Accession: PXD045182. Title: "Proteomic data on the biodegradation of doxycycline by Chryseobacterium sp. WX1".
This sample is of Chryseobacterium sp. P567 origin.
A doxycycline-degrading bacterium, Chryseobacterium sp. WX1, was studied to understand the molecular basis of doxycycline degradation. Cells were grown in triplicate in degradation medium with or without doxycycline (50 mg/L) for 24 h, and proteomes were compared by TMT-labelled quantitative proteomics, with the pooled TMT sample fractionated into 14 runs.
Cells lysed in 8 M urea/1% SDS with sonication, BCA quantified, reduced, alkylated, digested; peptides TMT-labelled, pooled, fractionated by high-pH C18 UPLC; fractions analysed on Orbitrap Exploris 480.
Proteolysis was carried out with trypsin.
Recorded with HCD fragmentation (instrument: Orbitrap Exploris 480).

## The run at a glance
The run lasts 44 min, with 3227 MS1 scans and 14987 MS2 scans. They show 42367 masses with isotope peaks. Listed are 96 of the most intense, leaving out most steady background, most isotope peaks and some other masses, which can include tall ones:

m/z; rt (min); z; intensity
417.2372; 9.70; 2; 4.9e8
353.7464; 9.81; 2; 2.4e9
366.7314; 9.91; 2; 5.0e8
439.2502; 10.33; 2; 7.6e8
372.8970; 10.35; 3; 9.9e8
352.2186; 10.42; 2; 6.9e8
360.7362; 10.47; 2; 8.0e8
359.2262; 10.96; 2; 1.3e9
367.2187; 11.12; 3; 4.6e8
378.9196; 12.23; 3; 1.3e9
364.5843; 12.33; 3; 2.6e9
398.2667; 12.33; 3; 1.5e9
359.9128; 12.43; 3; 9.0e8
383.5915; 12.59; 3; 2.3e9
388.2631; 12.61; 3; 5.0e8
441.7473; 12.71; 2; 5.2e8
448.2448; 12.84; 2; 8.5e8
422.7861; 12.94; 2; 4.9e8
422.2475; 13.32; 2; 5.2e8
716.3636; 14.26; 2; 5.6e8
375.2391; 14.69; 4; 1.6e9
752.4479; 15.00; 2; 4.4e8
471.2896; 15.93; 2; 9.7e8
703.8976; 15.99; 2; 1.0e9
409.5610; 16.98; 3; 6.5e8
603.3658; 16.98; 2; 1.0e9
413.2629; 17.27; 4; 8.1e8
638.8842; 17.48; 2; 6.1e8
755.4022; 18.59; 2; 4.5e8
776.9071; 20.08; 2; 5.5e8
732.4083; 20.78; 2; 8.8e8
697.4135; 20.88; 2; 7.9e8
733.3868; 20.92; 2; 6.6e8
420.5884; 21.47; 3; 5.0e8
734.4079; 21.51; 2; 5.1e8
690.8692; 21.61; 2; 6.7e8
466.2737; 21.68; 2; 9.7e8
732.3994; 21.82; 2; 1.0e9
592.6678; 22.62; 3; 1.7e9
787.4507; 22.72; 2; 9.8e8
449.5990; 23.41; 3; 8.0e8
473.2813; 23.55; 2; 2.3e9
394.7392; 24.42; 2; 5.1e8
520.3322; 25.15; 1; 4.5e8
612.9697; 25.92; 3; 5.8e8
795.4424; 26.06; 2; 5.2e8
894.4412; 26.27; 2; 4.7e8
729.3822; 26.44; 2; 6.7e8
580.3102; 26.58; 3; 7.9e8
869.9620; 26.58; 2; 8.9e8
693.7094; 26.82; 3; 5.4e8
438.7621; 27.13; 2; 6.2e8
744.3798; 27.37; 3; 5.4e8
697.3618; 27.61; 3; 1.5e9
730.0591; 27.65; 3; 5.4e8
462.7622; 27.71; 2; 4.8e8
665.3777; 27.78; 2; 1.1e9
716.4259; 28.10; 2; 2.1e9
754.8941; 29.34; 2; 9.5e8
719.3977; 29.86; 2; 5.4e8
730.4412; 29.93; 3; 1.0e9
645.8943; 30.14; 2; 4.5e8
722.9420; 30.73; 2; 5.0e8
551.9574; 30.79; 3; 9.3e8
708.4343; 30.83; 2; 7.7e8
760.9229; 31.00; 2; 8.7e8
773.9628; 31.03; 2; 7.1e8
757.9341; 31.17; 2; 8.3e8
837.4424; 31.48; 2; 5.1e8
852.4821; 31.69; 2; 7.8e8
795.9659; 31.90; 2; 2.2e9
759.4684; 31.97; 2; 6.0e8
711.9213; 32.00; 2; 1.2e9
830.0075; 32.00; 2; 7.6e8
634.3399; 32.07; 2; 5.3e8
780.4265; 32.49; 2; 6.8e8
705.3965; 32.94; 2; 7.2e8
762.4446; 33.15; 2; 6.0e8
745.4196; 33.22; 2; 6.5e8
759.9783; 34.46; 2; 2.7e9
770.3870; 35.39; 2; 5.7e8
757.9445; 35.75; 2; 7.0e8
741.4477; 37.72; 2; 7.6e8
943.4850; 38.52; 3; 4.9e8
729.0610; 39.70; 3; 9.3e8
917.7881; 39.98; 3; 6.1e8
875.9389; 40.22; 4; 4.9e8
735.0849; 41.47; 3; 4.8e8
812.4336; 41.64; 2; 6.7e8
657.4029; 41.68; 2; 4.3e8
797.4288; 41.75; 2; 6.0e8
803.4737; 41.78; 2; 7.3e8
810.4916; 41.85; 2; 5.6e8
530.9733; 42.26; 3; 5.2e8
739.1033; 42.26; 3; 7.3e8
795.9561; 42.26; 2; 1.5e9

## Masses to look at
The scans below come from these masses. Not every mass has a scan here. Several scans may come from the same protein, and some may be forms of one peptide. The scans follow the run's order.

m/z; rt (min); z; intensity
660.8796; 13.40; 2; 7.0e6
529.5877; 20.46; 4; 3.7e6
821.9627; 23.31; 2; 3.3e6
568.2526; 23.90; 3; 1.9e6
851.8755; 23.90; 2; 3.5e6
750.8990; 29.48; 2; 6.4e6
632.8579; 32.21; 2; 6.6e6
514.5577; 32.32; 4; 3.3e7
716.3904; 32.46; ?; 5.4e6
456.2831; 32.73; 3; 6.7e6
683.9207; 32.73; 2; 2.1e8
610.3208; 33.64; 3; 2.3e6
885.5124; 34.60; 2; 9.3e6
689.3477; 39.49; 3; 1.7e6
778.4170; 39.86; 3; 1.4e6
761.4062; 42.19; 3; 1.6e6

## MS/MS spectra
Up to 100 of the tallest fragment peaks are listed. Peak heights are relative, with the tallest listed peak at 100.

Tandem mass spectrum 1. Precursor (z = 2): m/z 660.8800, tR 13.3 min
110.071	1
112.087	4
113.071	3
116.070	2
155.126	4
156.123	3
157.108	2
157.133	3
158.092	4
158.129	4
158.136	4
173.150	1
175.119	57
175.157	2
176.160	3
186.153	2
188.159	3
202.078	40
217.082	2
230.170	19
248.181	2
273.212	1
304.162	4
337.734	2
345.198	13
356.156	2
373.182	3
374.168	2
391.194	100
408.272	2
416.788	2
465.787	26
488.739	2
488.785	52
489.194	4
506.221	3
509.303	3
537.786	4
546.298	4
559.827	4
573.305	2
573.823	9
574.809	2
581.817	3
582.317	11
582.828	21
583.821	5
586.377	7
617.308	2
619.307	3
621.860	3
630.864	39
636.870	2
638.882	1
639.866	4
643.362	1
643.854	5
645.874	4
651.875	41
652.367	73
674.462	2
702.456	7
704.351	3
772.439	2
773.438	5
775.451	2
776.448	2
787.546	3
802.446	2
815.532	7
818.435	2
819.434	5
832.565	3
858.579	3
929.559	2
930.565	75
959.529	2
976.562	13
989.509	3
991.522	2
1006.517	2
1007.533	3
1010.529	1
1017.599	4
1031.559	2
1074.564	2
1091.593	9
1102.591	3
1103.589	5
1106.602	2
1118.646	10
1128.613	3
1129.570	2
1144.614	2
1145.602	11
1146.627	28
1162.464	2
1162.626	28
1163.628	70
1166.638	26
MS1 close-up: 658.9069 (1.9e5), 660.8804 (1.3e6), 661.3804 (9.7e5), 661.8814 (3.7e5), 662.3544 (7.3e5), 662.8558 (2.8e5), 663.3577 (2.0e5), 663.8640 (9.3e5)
Candidate: (tmt)-DK(tmt)IDSER
Certainty: 0.95
Ions assigned: 175.119 [y1 +R] | 304.162 [y2 +E] | 391.194 [y3 +S] | 506.221 [y4 +D] | 619.307 [y5 +I] | 976.562 [y6 +K(tmt)] | 488.785 [y6++] | 345.198 [b1 +(tmt)-D] | 702.456 [b2 +K(tmt)] | 815.532 [b3 +I] | 930.565 [b4 +D] | 465.787 [b4++] | 1017.599 [b5 +S] | 509.303 [b5++] | 573.823 [b6++ +E] | 157.108 [y1-H2O] | 158.092 [y1-NH3] | 373.182 [y3-H2O] | 374.168 [y3-NH3] | 489.194 [y4-NH3] | 959.529 [y6-NH3] | 674.462 [a2] | 787.546 [a3] | 651.875 [parent-H2O++] | 652.367 [parent-NH3++] | 217.082 [internal-SE] | 586.377 [internal-K(tmt)ID] | 112.087 [immonium R-NH3] | 230.170 [intact tag]

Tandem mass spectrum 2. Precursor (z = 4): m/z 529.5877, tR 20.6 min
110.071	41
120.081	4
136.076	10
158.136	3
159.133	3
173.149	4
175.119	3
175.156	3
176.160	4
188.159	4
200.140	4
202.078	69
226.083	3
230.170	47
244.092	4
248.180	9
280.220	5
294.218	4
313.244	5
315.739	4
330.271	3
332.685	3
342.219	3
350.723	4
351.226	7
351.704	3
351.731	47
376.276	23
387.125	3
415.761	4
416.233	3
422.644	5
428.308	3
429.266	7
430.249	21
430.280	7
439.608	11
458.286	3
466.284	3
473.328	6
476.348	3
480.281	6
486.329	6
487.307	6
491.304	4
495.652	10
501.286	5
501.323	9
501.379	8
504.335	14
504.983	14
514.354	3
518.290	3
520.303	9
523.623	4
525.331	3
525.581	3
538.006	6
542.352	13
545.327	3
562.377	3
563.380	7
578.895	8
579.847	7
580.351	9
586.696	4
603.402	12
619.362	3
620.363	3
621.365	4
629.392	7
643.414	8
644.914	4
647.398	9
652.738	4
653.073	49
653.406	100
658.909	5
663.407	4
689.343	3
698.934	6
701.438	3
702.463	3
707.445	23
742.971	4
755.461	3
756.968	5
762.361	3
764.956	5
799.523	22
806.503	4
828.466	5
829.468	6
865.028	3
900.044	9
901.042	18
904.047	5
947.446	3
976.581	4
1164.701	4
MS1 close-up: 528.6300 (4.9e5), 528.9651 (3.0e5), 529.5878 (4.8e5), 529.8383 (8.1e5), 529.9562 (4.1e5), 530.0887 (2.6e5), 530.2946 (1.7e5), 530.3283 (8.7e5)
Candidate: (tmt)-K(tmt)DQEK(tmt)PVVQK(tmt)
Certainty: 0.99
Ions assigned: 376.276 [y1 +K(tmt)] | 504.335 [y2 +Q] | 603.402 [y3 +V] | 799.523 [y5 +PV] | 578.895 [y6++ +K(tmt)] | 643.414 [y7++ +E] | 764.956 [y9++ +DQ] | 294.218 [b1++ +(tmt)-K(tmt)] | 702.463 [b2 +D] | 351.731 [b2++] | 415.761 [b3++ +Q] | 480.281 [b4++ +E] | 658.909 [b5++ +K(tmt)] | 439.608 [b5+++] | 707.445 [b6++ +P] | 756.968 [b7++ +V] | 504.983 [b7+++] | 806.503 [b8++ +V] | 538.006 [b8+++] | 487.307 [y2-NH3] | 525.331 [parent-NH3++++] | 230.170 [intact tag] | 525.581 [parent-NH3++++ iso1]

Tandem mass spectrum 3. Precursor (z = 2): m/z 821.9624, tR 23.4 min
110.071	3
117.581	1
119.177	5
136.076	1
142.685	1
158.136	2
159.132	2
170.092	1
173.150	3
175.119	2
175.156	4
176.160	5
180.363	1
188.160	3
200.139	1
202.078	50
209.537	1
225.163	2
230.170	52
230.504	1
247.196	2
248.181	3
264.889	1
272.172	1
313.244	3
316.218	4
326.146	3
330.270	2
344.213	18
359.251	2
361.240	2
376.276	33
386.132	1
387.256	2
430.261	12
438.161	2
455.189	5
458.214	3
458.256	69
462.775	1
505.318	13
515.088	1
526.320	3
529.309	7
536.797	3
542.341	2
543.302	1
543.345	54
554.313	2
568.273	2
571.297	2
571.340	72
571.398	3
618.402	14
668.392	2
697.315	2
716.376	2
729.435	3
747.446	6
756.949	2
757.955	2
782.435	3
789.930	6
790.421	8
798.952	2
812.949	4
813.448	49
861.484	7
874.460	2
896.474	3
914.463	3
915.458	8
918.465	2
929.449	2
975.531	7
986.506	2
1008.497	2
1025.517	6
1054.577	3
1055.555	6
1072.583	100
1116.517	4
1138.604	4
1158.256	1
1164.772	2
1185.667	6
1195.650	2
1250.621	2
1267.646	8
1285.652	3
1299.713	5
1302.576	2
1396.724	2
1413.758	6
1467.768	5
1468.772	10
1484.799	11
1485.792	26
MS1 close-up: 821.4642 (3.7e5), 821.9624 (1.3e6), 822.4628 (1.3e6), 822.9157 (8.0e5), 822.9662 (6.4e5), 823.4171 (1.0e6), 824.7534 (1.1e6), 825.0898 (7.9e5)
Candidate: (tmt)-NNIPNNELEK(tmt)
Certainty: 0.99
Ions assigned: 376.276 [y1 +K(tmt)] | 505.318 [y2 +E] | 618.402 [y3 +L] | 747.446 [y4 +E] | 861.484 [y5 +N] | 975.531 [y6 +N] | 1072.583 [y7 +P] | 536.797 [y7++] | 1185.667 [y8 +I] | 1299.713 [y9 +N] | 344.213 [b1 +(tmt)-N] | 458.256 [b2 +N] | 571.340 [b3 +I] | 668.392 [b4 +P] | 782.435 [b5 +N] | 896.474 [b6 +N] | 1025.517 [b7 +E] | 1138.604 [b8 +L] | 1267.646 [b9 +E] | 359.251 [y1-NH3] | 729.435 [y4-H2O] | 1054.577 [y7-H2O] | 1055.555 [y7-NH3] | 554.313 [b3-NH3] | 1008.497 [b7-NH3] | 1250.621 [b9-NH3] | 316.218 [a1] | 430.261 [a2] | 543.345 [a3] | 812.949 [parent-H2O++] | 813.448 [parent-NH3++] | 326.146 [internal-PNN] | 455.189 [internal-PNNE] | 568.273 [internal-PNNEL] | 697.315 [internal-PNNELE] | 230.170 [intact tag]

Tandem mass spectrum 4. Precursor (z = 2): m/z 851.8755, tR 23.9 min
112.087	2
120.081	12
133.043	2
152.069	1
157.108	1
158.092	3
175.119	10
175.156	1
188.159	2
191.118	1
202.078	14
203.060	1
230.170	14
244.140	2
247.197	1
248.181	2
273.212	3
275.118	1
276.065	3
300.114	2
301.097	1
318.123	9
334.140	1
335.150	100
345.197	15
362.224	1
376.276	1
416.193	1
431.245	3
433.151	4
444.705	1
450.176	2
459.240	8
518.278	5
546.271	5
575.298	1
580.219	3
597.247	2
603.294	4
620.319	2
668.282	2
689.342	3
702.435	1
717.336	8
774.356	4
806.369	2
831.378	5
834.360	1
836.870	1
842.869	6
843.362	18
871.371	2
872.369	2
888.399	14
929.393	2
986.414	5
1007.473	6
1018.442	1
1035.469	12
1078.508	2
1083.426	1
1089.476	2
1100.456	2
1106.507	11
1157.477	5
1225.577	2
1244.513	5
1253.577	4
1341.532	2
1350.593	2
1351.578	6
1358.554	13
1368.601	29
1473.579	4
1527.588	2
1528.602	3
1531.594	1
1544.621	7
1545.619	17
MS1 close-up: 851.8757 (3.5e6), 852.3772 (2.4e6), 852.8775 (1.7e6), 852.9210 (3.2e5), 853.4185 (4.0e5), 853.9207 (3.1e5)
Candidate: (tmt)-DNSGNGGGFAFDC(cam)R
Certainty: 0.99
Ions assigned: 175.119 [y1 +R] | 335.150 [y2 +C(cam)] | 450.176 [y3 +D] | 597.247 [y4 +F] | 668.282 [y5 +A] | 872.369 [y7 +GF] | 929.393 [y8 +G] | 986.414 [y9 +G] | 1100.456 [y10 +N] | 1157.477 [y11 +G] | 1244.513 [y12 +S] | 1358.554 [y13 +N] | 345.197 [b1 +(tmt)-D] | 459.240 [b2 +N] | 546.271 [b3 +S] | 603.294 [b4 +G] | 717.336 [b5 +N] | 774.356 [b6 +G] | 831.378 [b7 +G] | 888.399 [b8 +G] | 1035.469 [b9 +F] | 1106.507 [b10 +A] | 1253.577 [b11 +F] | 1368.601 [b12 +D] | 157.108 [y1-H2O] | 158.092 [y1-NH3] | 318.123 [y2-NH3] | 433.151 [y3-NH3] | 580.219 [y4-NH3] | 1083.426 [y10-NH3] | 1341.532 [y13-NH3] | 871.371 [b8-NH3] | 1018.442 [b9-NH3] | 1089.476 [b10-NH3] | 1350.593 [b12-H2O] | 1351.578 [b12-NH3] | 431.245 [a2] | 518.278 [a3] | 575.298 [a4] | 689.342 [a5] | 1007.473 [a9] | 1078.508 [a10] | 1225.577 [a11] | 842.869 [parent-H2O++] | 843.362 [parent-NH3++] | 276.065 [internal-DC(cam)] | 334.140 [internal-AFD] | 112.087 [immonium R-NH3] | 120.081 [immonium F] | 133.043 [immonium C(cam)] | 230.170 [intact tag]

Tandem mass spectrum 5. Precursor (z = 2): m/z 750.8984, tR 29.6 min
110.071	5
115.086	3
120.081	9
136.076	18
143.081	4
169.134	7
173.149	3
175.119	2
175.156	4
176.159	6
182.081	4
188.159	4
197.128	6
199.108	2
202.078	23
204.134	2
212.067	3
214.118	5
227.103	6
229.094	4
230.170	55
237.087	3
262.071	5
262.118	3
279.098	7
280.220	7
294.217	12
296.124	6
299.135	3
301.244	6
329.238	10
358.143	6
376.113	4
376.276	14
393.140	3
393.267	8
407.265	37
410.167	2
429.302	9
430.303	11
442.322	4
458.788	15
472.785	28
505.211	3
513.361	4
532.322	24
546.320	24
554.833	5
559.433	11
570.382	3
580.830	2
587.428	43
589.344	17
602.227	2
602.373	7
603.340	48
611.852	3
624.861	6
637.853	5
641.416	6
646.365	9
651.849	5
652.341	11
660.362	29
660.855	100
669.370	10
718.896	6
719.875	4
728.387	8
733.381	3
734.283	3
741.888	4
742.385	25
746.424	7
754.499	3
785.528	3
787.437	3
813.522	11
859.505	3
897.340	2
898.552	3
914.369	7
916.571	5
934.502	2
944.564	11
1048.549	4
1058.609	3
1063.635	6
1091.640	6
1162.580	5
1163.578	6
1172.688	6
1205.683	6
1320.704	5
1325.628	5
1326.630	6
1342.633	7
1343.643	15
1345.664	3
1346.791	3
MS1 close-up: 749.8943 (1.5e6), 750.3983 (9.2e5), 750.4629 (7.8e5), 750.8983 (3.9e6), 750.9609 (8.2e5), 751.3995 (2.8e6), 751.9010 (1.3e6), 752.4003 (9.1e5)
Candidate: (tmt)-K(tmt)PEMFNNY
Certainty: 0.98
Ions assigned: 182.081 [y1 +Y] | 296.124 [y2 +N] | 410.167 [y3 +N] | 914.369 [y7] | 587.428 [b1 +(tmt)-K(tmt)] | 813.522 [b3 +PE] | 944.564 [b4 +M] | 472.785 [b4++] | 1091.640 [b5 +F] | 546.320 [b5++] | 1205.683 [b6 +N] | 603.340 [b6++] | 660.362 [b7++ +N] | 279.098 [y2-NH3] | 393.140 [y3-NH3] | 897.340 [y7-NH3] | 651.849 [b7-NH3++] | 559.433 [a1] | 785.528 [a3] | 916.571 [a4] | 1063.635 [a5] | 741.888 [parent-H2O++] | 742.385 [parent-NH3++] | 358.143 [internal-PEM] | 505.211 [internal-PEMF] | 120.081 [immonium F] | 136.076 [immonium Y] | 230.170 [intact tag]

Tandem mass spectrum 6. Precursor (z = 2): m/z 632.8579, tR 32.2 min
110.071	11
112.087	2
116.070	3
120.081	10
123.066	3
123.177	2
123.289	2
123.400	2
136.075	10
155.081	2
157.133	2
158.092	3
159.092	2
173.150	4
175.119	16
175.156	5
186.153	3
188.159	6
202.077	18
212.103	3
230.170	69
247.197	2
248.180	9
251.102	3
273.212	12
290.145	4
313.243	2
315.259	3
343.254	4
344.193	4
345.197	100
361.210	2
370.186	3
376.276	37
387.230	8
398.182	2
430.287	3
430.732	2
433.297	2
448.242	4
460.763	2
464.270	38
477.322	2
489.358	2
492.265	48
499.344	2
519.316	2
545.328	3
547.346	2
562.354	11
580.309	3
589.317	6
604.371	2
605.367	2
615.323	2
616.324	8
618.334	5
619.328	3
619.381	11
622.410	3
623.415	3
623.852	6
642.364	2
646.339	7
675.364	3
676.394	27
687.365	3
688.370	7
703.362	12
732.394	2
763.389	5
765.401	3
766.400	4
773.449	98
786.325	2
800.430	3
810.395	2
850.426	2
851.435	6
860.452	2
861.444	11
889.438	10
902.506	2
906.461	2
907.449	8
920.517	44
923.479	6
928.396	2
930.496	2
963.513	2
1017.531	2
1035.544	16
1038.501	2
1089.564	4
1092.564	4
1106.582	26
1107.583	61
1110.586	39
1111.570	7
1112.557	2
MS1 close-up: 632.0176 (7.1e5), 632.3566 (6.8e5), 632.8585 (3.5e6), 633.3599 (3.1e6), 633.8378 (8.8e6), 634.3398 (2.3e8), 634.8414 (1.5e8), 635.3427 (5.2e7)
Candidate: (tmt)-DFPGGWK(tmt)
Certainty: 0.85
Ions assigned: 376.276 [y1 +K(tmt)] | 562.354 [y2 +W] | 619.381 [y3 +G] | 676.394 [y4 +G] | 773.449 [y5 +P] | 387.230 [y5++] | 920.517 [y6 +F] | 460.763 [y6++] | 345.197 [b1 +(tmt)-D] | 492.265 [b2 +F] | 589.317 [b3 +P] | 646.339 [b4 +G] | 703.362 [b5 +G] | 889.438 [b6 +W] | 545.328 [y2-NH3] | 464.270 [a2] | 675.364 [a5] | 861.444 [a6] | 623.852 [parent-H2O++] | 155.081 [internal-PG] | 212.103 [internal-PGG] | 398.182 [internal-PGGW] | 120.081 [immonium F] | 159.092 [immonium W] | 230.170 [intact tag]

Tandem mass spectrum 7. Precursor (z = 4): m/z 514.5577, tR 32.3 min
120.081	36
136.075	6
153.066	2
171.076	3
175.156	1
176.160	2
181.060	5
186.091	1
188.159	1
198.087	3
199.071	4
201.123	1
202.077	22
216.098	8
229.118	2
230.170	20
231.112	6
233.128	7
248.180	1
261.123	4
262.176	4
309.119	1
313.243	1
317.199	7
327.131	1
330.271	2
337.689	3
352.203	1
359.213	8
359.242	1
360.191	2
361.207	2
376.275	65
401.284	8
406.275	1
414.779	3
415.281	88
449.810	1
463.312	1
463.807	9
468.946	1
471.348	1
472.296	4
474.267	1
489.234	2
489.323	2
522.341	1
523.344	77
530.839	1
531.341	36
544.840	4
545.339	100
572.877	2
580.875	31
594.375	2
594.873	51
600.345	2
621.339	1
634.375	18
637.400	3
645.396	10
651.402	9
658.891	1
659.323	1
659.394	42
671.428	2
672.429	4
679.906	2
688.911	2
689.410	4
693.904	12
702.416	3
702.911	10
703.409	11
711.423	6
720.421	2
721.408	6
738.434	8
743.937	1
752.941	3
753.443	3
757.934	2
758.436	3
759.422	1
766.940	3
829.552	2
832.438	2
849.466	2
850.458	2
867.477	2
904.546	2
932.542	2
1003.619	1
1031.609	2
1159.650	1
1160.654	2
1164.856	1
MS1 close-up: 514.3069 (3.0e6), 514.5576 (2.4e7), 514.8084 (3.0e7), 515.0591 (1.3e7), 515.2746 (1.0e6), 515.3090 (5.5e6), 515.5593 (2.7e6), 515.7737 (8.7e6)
Candidate: (tmt)-ELK(tmt)PYVESQFK(tmt)
Certainty: 0.99
Ions assigned: 376.275 [y1 +K(tmt)] | 523.344 [y2 +F] | 262.176 [y2++] | 651.402 [y3 +Q] | 738.434 [y4 +S] | 867.477 [y5 +E] | 359.213 [b1 +(tmt)-E] | 472.296 [b2 +L] | 829.552 [b3 +K(tmt)] | 415.281 [b3++] | 463.807 [b4++ +P] | 545.339 [b5++ +Y] | 594.873 [b6++ +V] | 659.394 [b7++ +E] | 702.911 [b8++ +S] | 766.940 [b9++ +Q] | 634.375 [y3-NH3] | 720.421 [y4-H2O] | 721.408 [y4-NH3] | 361.207 [y4-NH3++] | 849.466 [y5-H2O] | 850.458 [y5-NH3] | 406.275 [b3-H2O++] | 693.904 [b8-H2O++] | 757.934 [b9-H2O++] | 198.087 [internal-SQ-H2O] | 201.123 [internal-VE-CO] | 216.098 [internal-SQ] | 229.118 [internal-VE] | 233.128 [internal-PY-CO] | 261.123 [internal-PY] | 360.191 [internal-PYV] | 471.348 [internal-LK(tmt)] | 489.234 [internal-PYVE] | 120.081 [immonium F] | 136.075 [immonium Y] | 230.170 [intact tag] | 703.409 [b8++ iso1] | 758.436 [b9-H2O++ iso1]

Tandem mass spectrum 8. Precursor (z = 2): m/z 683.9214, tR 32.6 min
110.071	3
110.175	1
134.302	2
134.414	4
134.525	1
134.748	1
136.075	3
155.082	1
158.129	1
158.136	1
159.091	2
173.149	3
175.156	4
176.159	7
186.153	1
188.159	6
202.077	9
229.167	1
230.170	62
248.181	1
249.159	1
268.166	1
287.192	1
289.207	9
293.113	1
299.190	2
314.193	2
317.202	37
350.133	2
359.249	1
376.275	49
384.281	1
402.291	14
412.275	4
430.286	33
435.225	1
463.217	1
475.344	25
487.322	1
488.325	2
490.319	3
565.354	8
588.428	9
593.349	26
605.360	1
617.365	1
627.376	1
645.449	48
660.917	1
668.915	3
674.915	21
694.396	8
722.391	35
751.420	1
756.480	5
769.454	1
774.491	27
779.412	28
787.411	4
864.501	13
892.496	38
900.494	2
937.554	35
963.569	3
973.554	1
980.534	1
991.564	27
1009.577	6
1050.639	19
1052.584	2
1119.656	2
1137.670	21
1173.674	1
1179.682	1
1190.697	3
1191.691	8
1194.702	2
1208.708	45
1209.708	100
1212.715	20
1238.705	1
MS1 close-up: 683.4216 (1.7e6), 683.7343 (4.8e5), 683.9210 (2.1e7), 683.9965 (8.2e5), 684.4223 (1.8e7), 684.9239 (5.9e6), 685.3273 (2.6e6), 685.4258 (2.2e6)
Candidate: (tmt)-SLYEGLVK(tmt)
Certainty: 0.99
Ions assigned: 376.275 [y1 +K(tmt)] | 475.344 [y2 +V] | 588.428 [y3 +L] | 645.449 [y4 +G] | 774.491 [y5 +E] | 937.554 [y6 +Y] | 1050.639 [y7 +L] | 317.202 [b1 +(tmt)-S] | 430.286 [b2 +L] | 593.349 [b3 +Y] | 722.391 [b4 +E] | 779.412 [b5 +G] | 892.496 [b6 +L] | 991.564 [b7 +V] | 359.249 [y1-NH3] | 756.480 [y5-H2O] | 412.275 [b2-H2O] | 973.554 [b7-H2O] | 289.207 [a1] | 402.291 [a2] | 565.354 [a3] | 694.396 [a4] | 751.420 [a5] | 864.501 [a6] | 963.569 [a7] | 674.915 [parent-H2O++] | 293.113 [internal-YE] | 350.133 [internal-YEG] | 463.217 [internal-LYEG] | 136.075 [immonium Y] | 230.170 [intact tag]

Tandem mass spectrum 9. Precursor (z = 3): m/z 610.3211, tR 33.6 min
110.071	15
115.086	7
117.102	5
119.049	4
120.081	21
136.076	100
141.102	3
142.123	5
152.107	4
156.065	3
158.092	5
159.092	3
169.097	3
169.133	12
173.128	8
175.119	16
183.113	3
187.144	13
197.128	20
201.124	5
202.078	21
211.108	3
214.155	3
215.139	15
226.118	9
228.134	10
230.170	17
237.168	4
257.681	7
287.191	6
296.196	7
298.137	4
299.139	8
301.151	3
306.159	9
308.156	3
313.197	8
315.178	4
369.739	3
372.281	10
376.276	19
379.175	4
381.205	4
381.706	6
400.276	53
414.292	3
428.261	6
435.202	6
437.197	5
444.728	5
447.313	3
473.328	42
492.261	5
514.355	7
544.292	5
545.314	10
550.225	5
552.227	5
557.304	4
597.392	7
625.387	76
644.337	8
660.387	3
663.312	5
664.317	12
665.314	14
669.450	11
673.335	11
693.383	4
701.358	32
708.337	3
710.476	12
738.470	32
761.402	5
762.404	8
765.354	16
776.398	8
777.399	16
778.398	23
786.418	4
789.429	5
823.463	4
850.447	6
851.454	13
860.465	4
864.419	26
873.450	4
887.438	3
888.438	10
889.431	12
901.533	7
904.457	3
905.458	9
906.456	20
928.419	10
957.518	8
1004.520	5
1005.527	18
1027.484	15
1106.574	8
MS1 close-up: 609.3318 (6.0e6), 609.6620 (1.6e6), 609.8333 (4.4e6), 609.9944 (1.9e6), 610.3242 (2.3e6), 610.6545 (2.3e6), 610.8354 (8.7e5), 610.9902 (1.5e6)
Candidate: (tmt)-GIPQIYYGSEIGM(ox)R
Certainty: 0.90
Alternatives: (tmt)-GIPQLYYGSEIGM(ox)R (0.10)
Ions assigned, taking the likeliest candidate: 175.119 [y1 +R] | 379.175 [y3 +GM(ox)] | 492.261 [y4 +I] | 708.337 [y6 +SE] | 765.354 [y7 +G] | 928.419 [y8 +Y] | 287.191 [b1 +(tmt)-G] | 400.276 [b2 +I] | 625.387 [b4 +PQ] | 738.470 [b5 +I] | 901.533 [b6 +Y] | 158.092 [y1-NH3] | 315.178 [y3-CH4SO] | 428.261 [y4-CH4SO] | 557.304 [y5-CH4SO] | 644.337 [y6-CH4SO] | 701.358 [y7-CH4SO] | 864.419 [y8-CH4SO] | 1027.484 [y9-CH4SO] | 372.281 [a2] | 597.392 [a4] | 710.476 [a5] | 136.076 [immonium Y] | 230.170 [intact tag]

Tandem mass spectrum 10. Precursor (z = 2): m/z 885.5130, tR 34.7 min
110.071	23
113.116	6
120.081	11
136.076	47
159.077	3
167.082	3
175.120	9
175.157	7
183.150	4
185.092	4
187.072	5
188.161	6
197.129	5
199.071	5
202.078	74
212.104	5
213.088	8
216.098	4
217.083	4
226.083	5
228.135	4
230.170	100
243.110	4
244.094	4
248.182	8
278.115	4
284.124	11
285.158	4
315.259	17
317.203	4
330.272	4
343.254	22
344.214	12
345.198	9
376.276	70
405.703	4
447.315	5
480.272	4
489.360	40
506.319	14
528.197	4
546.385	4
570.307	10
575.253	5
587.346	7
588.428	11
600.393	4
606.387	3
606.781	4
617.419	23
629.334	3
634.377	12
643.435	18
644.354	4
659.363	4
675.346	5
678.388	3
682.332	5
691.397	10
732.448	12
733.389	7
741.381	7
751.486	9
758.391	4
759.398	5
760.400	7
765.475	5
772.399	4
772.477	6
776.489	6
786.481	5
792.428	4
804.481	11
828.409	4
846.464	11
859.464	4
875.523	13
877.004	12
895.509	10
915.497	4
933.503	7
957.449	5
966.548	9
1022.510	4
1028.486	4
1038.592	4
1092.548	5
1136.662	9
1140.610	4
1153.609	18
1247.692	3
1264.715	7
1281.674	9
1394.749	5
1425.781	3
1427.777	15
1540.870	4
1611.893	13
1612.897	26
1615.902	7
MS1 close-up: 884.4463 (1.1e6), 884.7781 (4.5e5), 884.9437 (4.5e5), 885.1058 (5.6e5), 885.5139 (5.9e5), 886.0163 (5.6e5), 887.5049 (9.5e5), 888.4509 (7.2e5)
Candidate: (tmt)-IYQGLAYDQIK(tmt)
Certainty: 0.99
Ions assigned: 376.276 [y1 +K(tmt)] | 489.360 [y2 +I] | 617.419 [y3 +Q] | 732.448 [y4 +D] | 895.509 [y5 +Y] | 966.548 [y6 +A] | 1136.662 [y8 +GL] | 1264.715 [y9 +Q] | 1427.777 [y10 +Y] | 343.254 [b1 +(tmt)-I] | 506.319 [b2 +Y] | 634.377 [b3 +Q] | 691.397 [b4 +G] | 804.481 [b5 +L] | 875.523 [b6 +A] | 1038.592 [b7 +Y] | 1153.609 [b8 +D] | 1281.674 [b9 +Q] | 1394.749 [b10 +I] | 600.393 [y3-NH3] | 1247.692 [y9-NH3] | 315.259 [a1] | 606.387 [a3] | 776.489 [a5] | 877.004 [parent-NH3++] | 136.076 [immonium Y] | 230.170 [intact tag]

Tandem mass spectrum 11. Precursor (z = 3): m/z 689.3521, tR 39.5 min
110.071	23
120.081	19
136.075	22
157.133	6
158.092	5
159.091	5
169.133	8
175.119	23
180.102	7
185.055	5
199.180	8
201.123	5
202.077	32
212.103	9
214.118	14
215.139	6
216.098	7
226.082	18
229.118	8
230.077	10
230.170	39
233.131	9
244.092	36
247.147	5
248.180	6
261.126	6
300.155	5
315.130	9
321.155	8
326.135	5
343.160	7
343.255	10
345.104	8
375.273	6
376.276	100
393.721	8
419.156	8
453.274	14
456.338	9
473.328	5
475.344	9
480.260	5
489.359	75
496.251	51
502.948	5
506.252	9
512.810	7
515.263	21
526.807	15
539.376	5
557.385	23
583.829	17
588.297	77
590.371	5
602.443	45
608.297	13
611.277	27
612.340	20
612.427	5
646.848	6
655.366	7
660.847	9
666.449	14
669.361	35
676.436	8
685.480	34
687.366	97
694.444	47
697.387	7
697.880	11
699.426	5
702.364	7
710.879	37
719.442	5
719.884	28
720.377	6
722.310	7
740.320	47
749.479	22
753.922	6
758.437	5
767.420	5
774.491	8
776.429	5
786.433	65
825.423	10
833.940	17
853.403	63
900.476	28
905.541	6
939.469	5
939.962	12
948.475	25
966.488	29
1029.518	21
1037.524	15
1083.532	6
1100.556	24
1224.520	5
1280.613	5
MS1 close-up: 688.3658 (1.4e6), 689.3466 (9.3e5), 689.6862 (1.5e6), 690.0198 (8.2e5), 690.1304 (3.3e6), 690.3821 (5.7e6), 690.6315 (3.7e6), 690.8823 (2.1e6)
Candidate: (tmt)-GWDVVNEAILEDGTYR
Certainty: 0.99
Ions assigned: 175.119 [y1 +R] | 496.251 [y4 +GTY] | 611.277 [y5 +D] | 740.320 [y6 +E] | 853.403 [y7 +L] | 966.488 [y8 +I] | 1037.524 [y9 +A] | 1280.613 [y11 +NE] | 588.297 [b3 +(tmt)-GWD] | 687.366 [b4 +V] | 786.433 [b5 +V] | 900.476 [b6 +N] | 1029.518 [b7 +E] | 1100.556 [b8 +A] | 158.092 [y1-NH3] | 321.155 [y2-NH3] | 722.310 [y6-H2O] | 948.475 [y8-H2O] | 669.361 [b4-H2O] | 1083.532 [b8-NH3] | 758.437 [a5] | 315.130 [internal-NEA] | 343.160 [internal-VNE] | 136.075 [immonium Y] | 159.091 [immonium W] | 230.170 [intact tag]
Likely interfering peptide: (tmt)-IITHPNFNGNTLDNDIM(ox)LIK(tmt), 4+, precursor 690.13. Ions: 376.276 [y1] | 456.338 [b2] | 489.359 [y2] | 557.385 [b3] | 602.443 [y3] | 694.444 [b4] | 749.479 [y4] | 905.541 [b6]

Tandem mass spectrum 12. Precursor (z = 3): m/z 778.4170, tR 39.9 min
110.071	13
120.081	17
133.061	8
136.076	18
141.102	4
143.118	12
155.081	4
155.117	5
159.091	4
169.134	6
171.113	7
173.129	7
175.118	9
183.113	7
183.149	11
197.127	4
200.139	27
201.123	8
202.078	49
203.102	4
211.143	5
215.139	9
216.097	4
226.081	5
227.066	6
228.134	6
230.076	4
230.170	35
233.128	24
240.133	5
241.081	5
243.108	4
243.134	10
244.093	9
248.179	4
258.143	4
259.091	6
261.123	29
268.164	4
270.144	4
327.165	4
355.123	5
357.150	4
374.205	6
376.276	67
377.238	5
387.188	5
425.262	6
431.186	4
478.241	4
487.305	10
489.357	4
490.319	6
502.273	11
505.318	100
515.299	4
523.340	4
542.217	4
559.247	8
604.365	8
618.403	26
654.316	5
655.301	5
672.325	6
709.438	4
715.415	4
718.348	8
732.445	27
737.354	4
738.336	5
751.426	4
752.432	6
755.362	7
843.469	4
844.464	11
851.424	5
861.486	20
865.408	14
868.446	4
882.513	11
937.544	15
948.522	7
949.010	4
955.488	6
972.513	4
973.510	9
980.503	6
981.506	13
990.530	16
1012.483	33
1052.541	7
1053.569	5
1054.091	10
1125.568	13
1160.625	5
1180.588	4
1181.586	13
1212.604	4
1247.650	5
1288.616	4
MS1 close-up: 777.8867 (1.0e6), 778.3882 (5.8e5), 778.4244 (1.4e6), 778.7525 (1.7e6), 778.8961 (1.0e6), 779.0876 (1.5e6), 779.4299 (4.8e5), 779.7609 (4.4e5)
Candidate: TTNNQLTISLSGLEENIEK(tmt)
Certainty: 0.99
Ions assigned: 376.276 [y1 +K(tmt)] | 505.318 [y2 +E] | 618.403 [y3 +I] | 732.445 [y4 +N] | 861.486 [y5 +E] | 990.530 [y6 +E] | 1160.625 [y8 +GL] | 203.102 [b2 +TT] | 431.186 [b4 +NN] | 559.247 [b5 +Q] | 672.325 [b6 +L] | 487.305 [y2-H2O] | 715.415 [y4-NH3] | 843.469 [y5-H2O] | 844.464 [y5-NH3] | 972.513 [y6-H2O] | 542.217 [b5-NH3] | 654.316 [b6-H2O] | 655.301 [b6-NH3] | 755.362 [b7-H2O] | 868.446 [b8-H2O] | 955.488 [b9-H2O] | 240.133 [internal-LSG-H2O] | 258.143 [internal-LSG] | 357.150 [internal-NNQ] | 387.188 [internal-SGLE] | 230.170 [intact tag]

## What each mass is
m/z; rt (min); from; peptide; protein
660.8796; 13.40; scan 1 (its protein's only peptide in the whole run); (tmt)-DK(tmt)IDSER; cmk (rests on one peptide)
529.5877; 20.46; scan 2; (tmt)-K(tmt)DQEK(tmt)PVVQK(tmt); Beta-xylanase (A0A0N0IYK0)
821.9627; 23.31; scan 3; (tmt)-NNIPNNELEK(tmt); Insulinase family protein (A0A411DN86)
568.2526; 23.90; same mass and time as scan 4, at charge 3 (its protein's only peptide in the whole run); (tmt)-DNSGNGGGFAFDC(cam)R; ATP-binding protein (A0A411DRD4) (rests on one peptide)
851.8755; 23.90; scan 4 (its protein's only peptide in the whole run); (tmt)-DNSGNGGGFAFDC(cam)R; ATP-binding protein (A0A411DRD4) (rests on one peptide)
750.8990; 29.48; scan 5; (tmt)-K(tmt)PEMFNNY; Alpha/beta hydrolase (A0A411DSJ0)
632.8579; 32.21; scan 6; (tmt)-DFPGGWK(tmt); Alpha-amlyase (A0A411DLZ1)
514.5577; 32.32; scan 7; (tmt)-ELK(tmt)PYVESQFK(tmt); Alpha/beta hydrolase (A0A411DSJ0)
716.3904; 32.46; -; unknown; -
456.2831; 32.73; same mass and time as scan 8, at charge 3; (tmt)-SLYEGLVK(tmt); Alpha/beta hydrolase (A0A411DSJ0)
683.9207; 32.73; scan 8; (tmt)-SLYEGLVK(tmt); Alpha/beta hydrolase (A0A411DSJ0)
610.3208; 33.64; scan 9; (tmt)-GIPQIYYGSEIGM(ox)R; Alpha-amlyase (A0A411DLZ1)
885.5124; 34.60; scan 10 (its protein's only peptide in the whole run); (tmt)-IYQGLAYDQIK(tmt); Tetratricopeptide repeat protein (A0A411DS80) (rests on one peptide)
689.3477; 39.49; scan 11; (tmt)-GWDVVNEAILEDGTYR; Beta-xylanase (A0A0N0IYK0)
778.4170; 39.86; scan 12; TTNNQLTISLSGLEENIEK(tmt); Insulinase family protein (A0A411DN86)
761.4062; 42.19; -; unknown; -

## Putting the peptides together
- Scans 2 and 11: 2 peptides of Beta-xylanase (AOB46_00435, A0A0N0IYK0, Chryseobacterium indologenes). These scans cover residues 149-164 and 352-361 of its 369 residues.
- Scans 3 and 12: 2 peptides of Insulinase family protein (EU348_11810, A0A411DN86, Chryseobacterium indologenes). These scans cover residues 165-174 and 605-623 of its 955 residues.
- Scans 5, 7 and 8: 3 peptides of Alpha/beta hydrolase (EU348_20090, A0A411DSJ0, Chryseobacterium indologenes). These scans cover residues 138-148, 171-178 and 260-267 of its 275 residues.
- Scans 6 and 9: 2 peptides of Alpha-amlyase (EU348_09385, A0A411DLZ1, Chryseobacterium indologenes). These scans cover residues 467-480 and 494-500 of its 619 residues.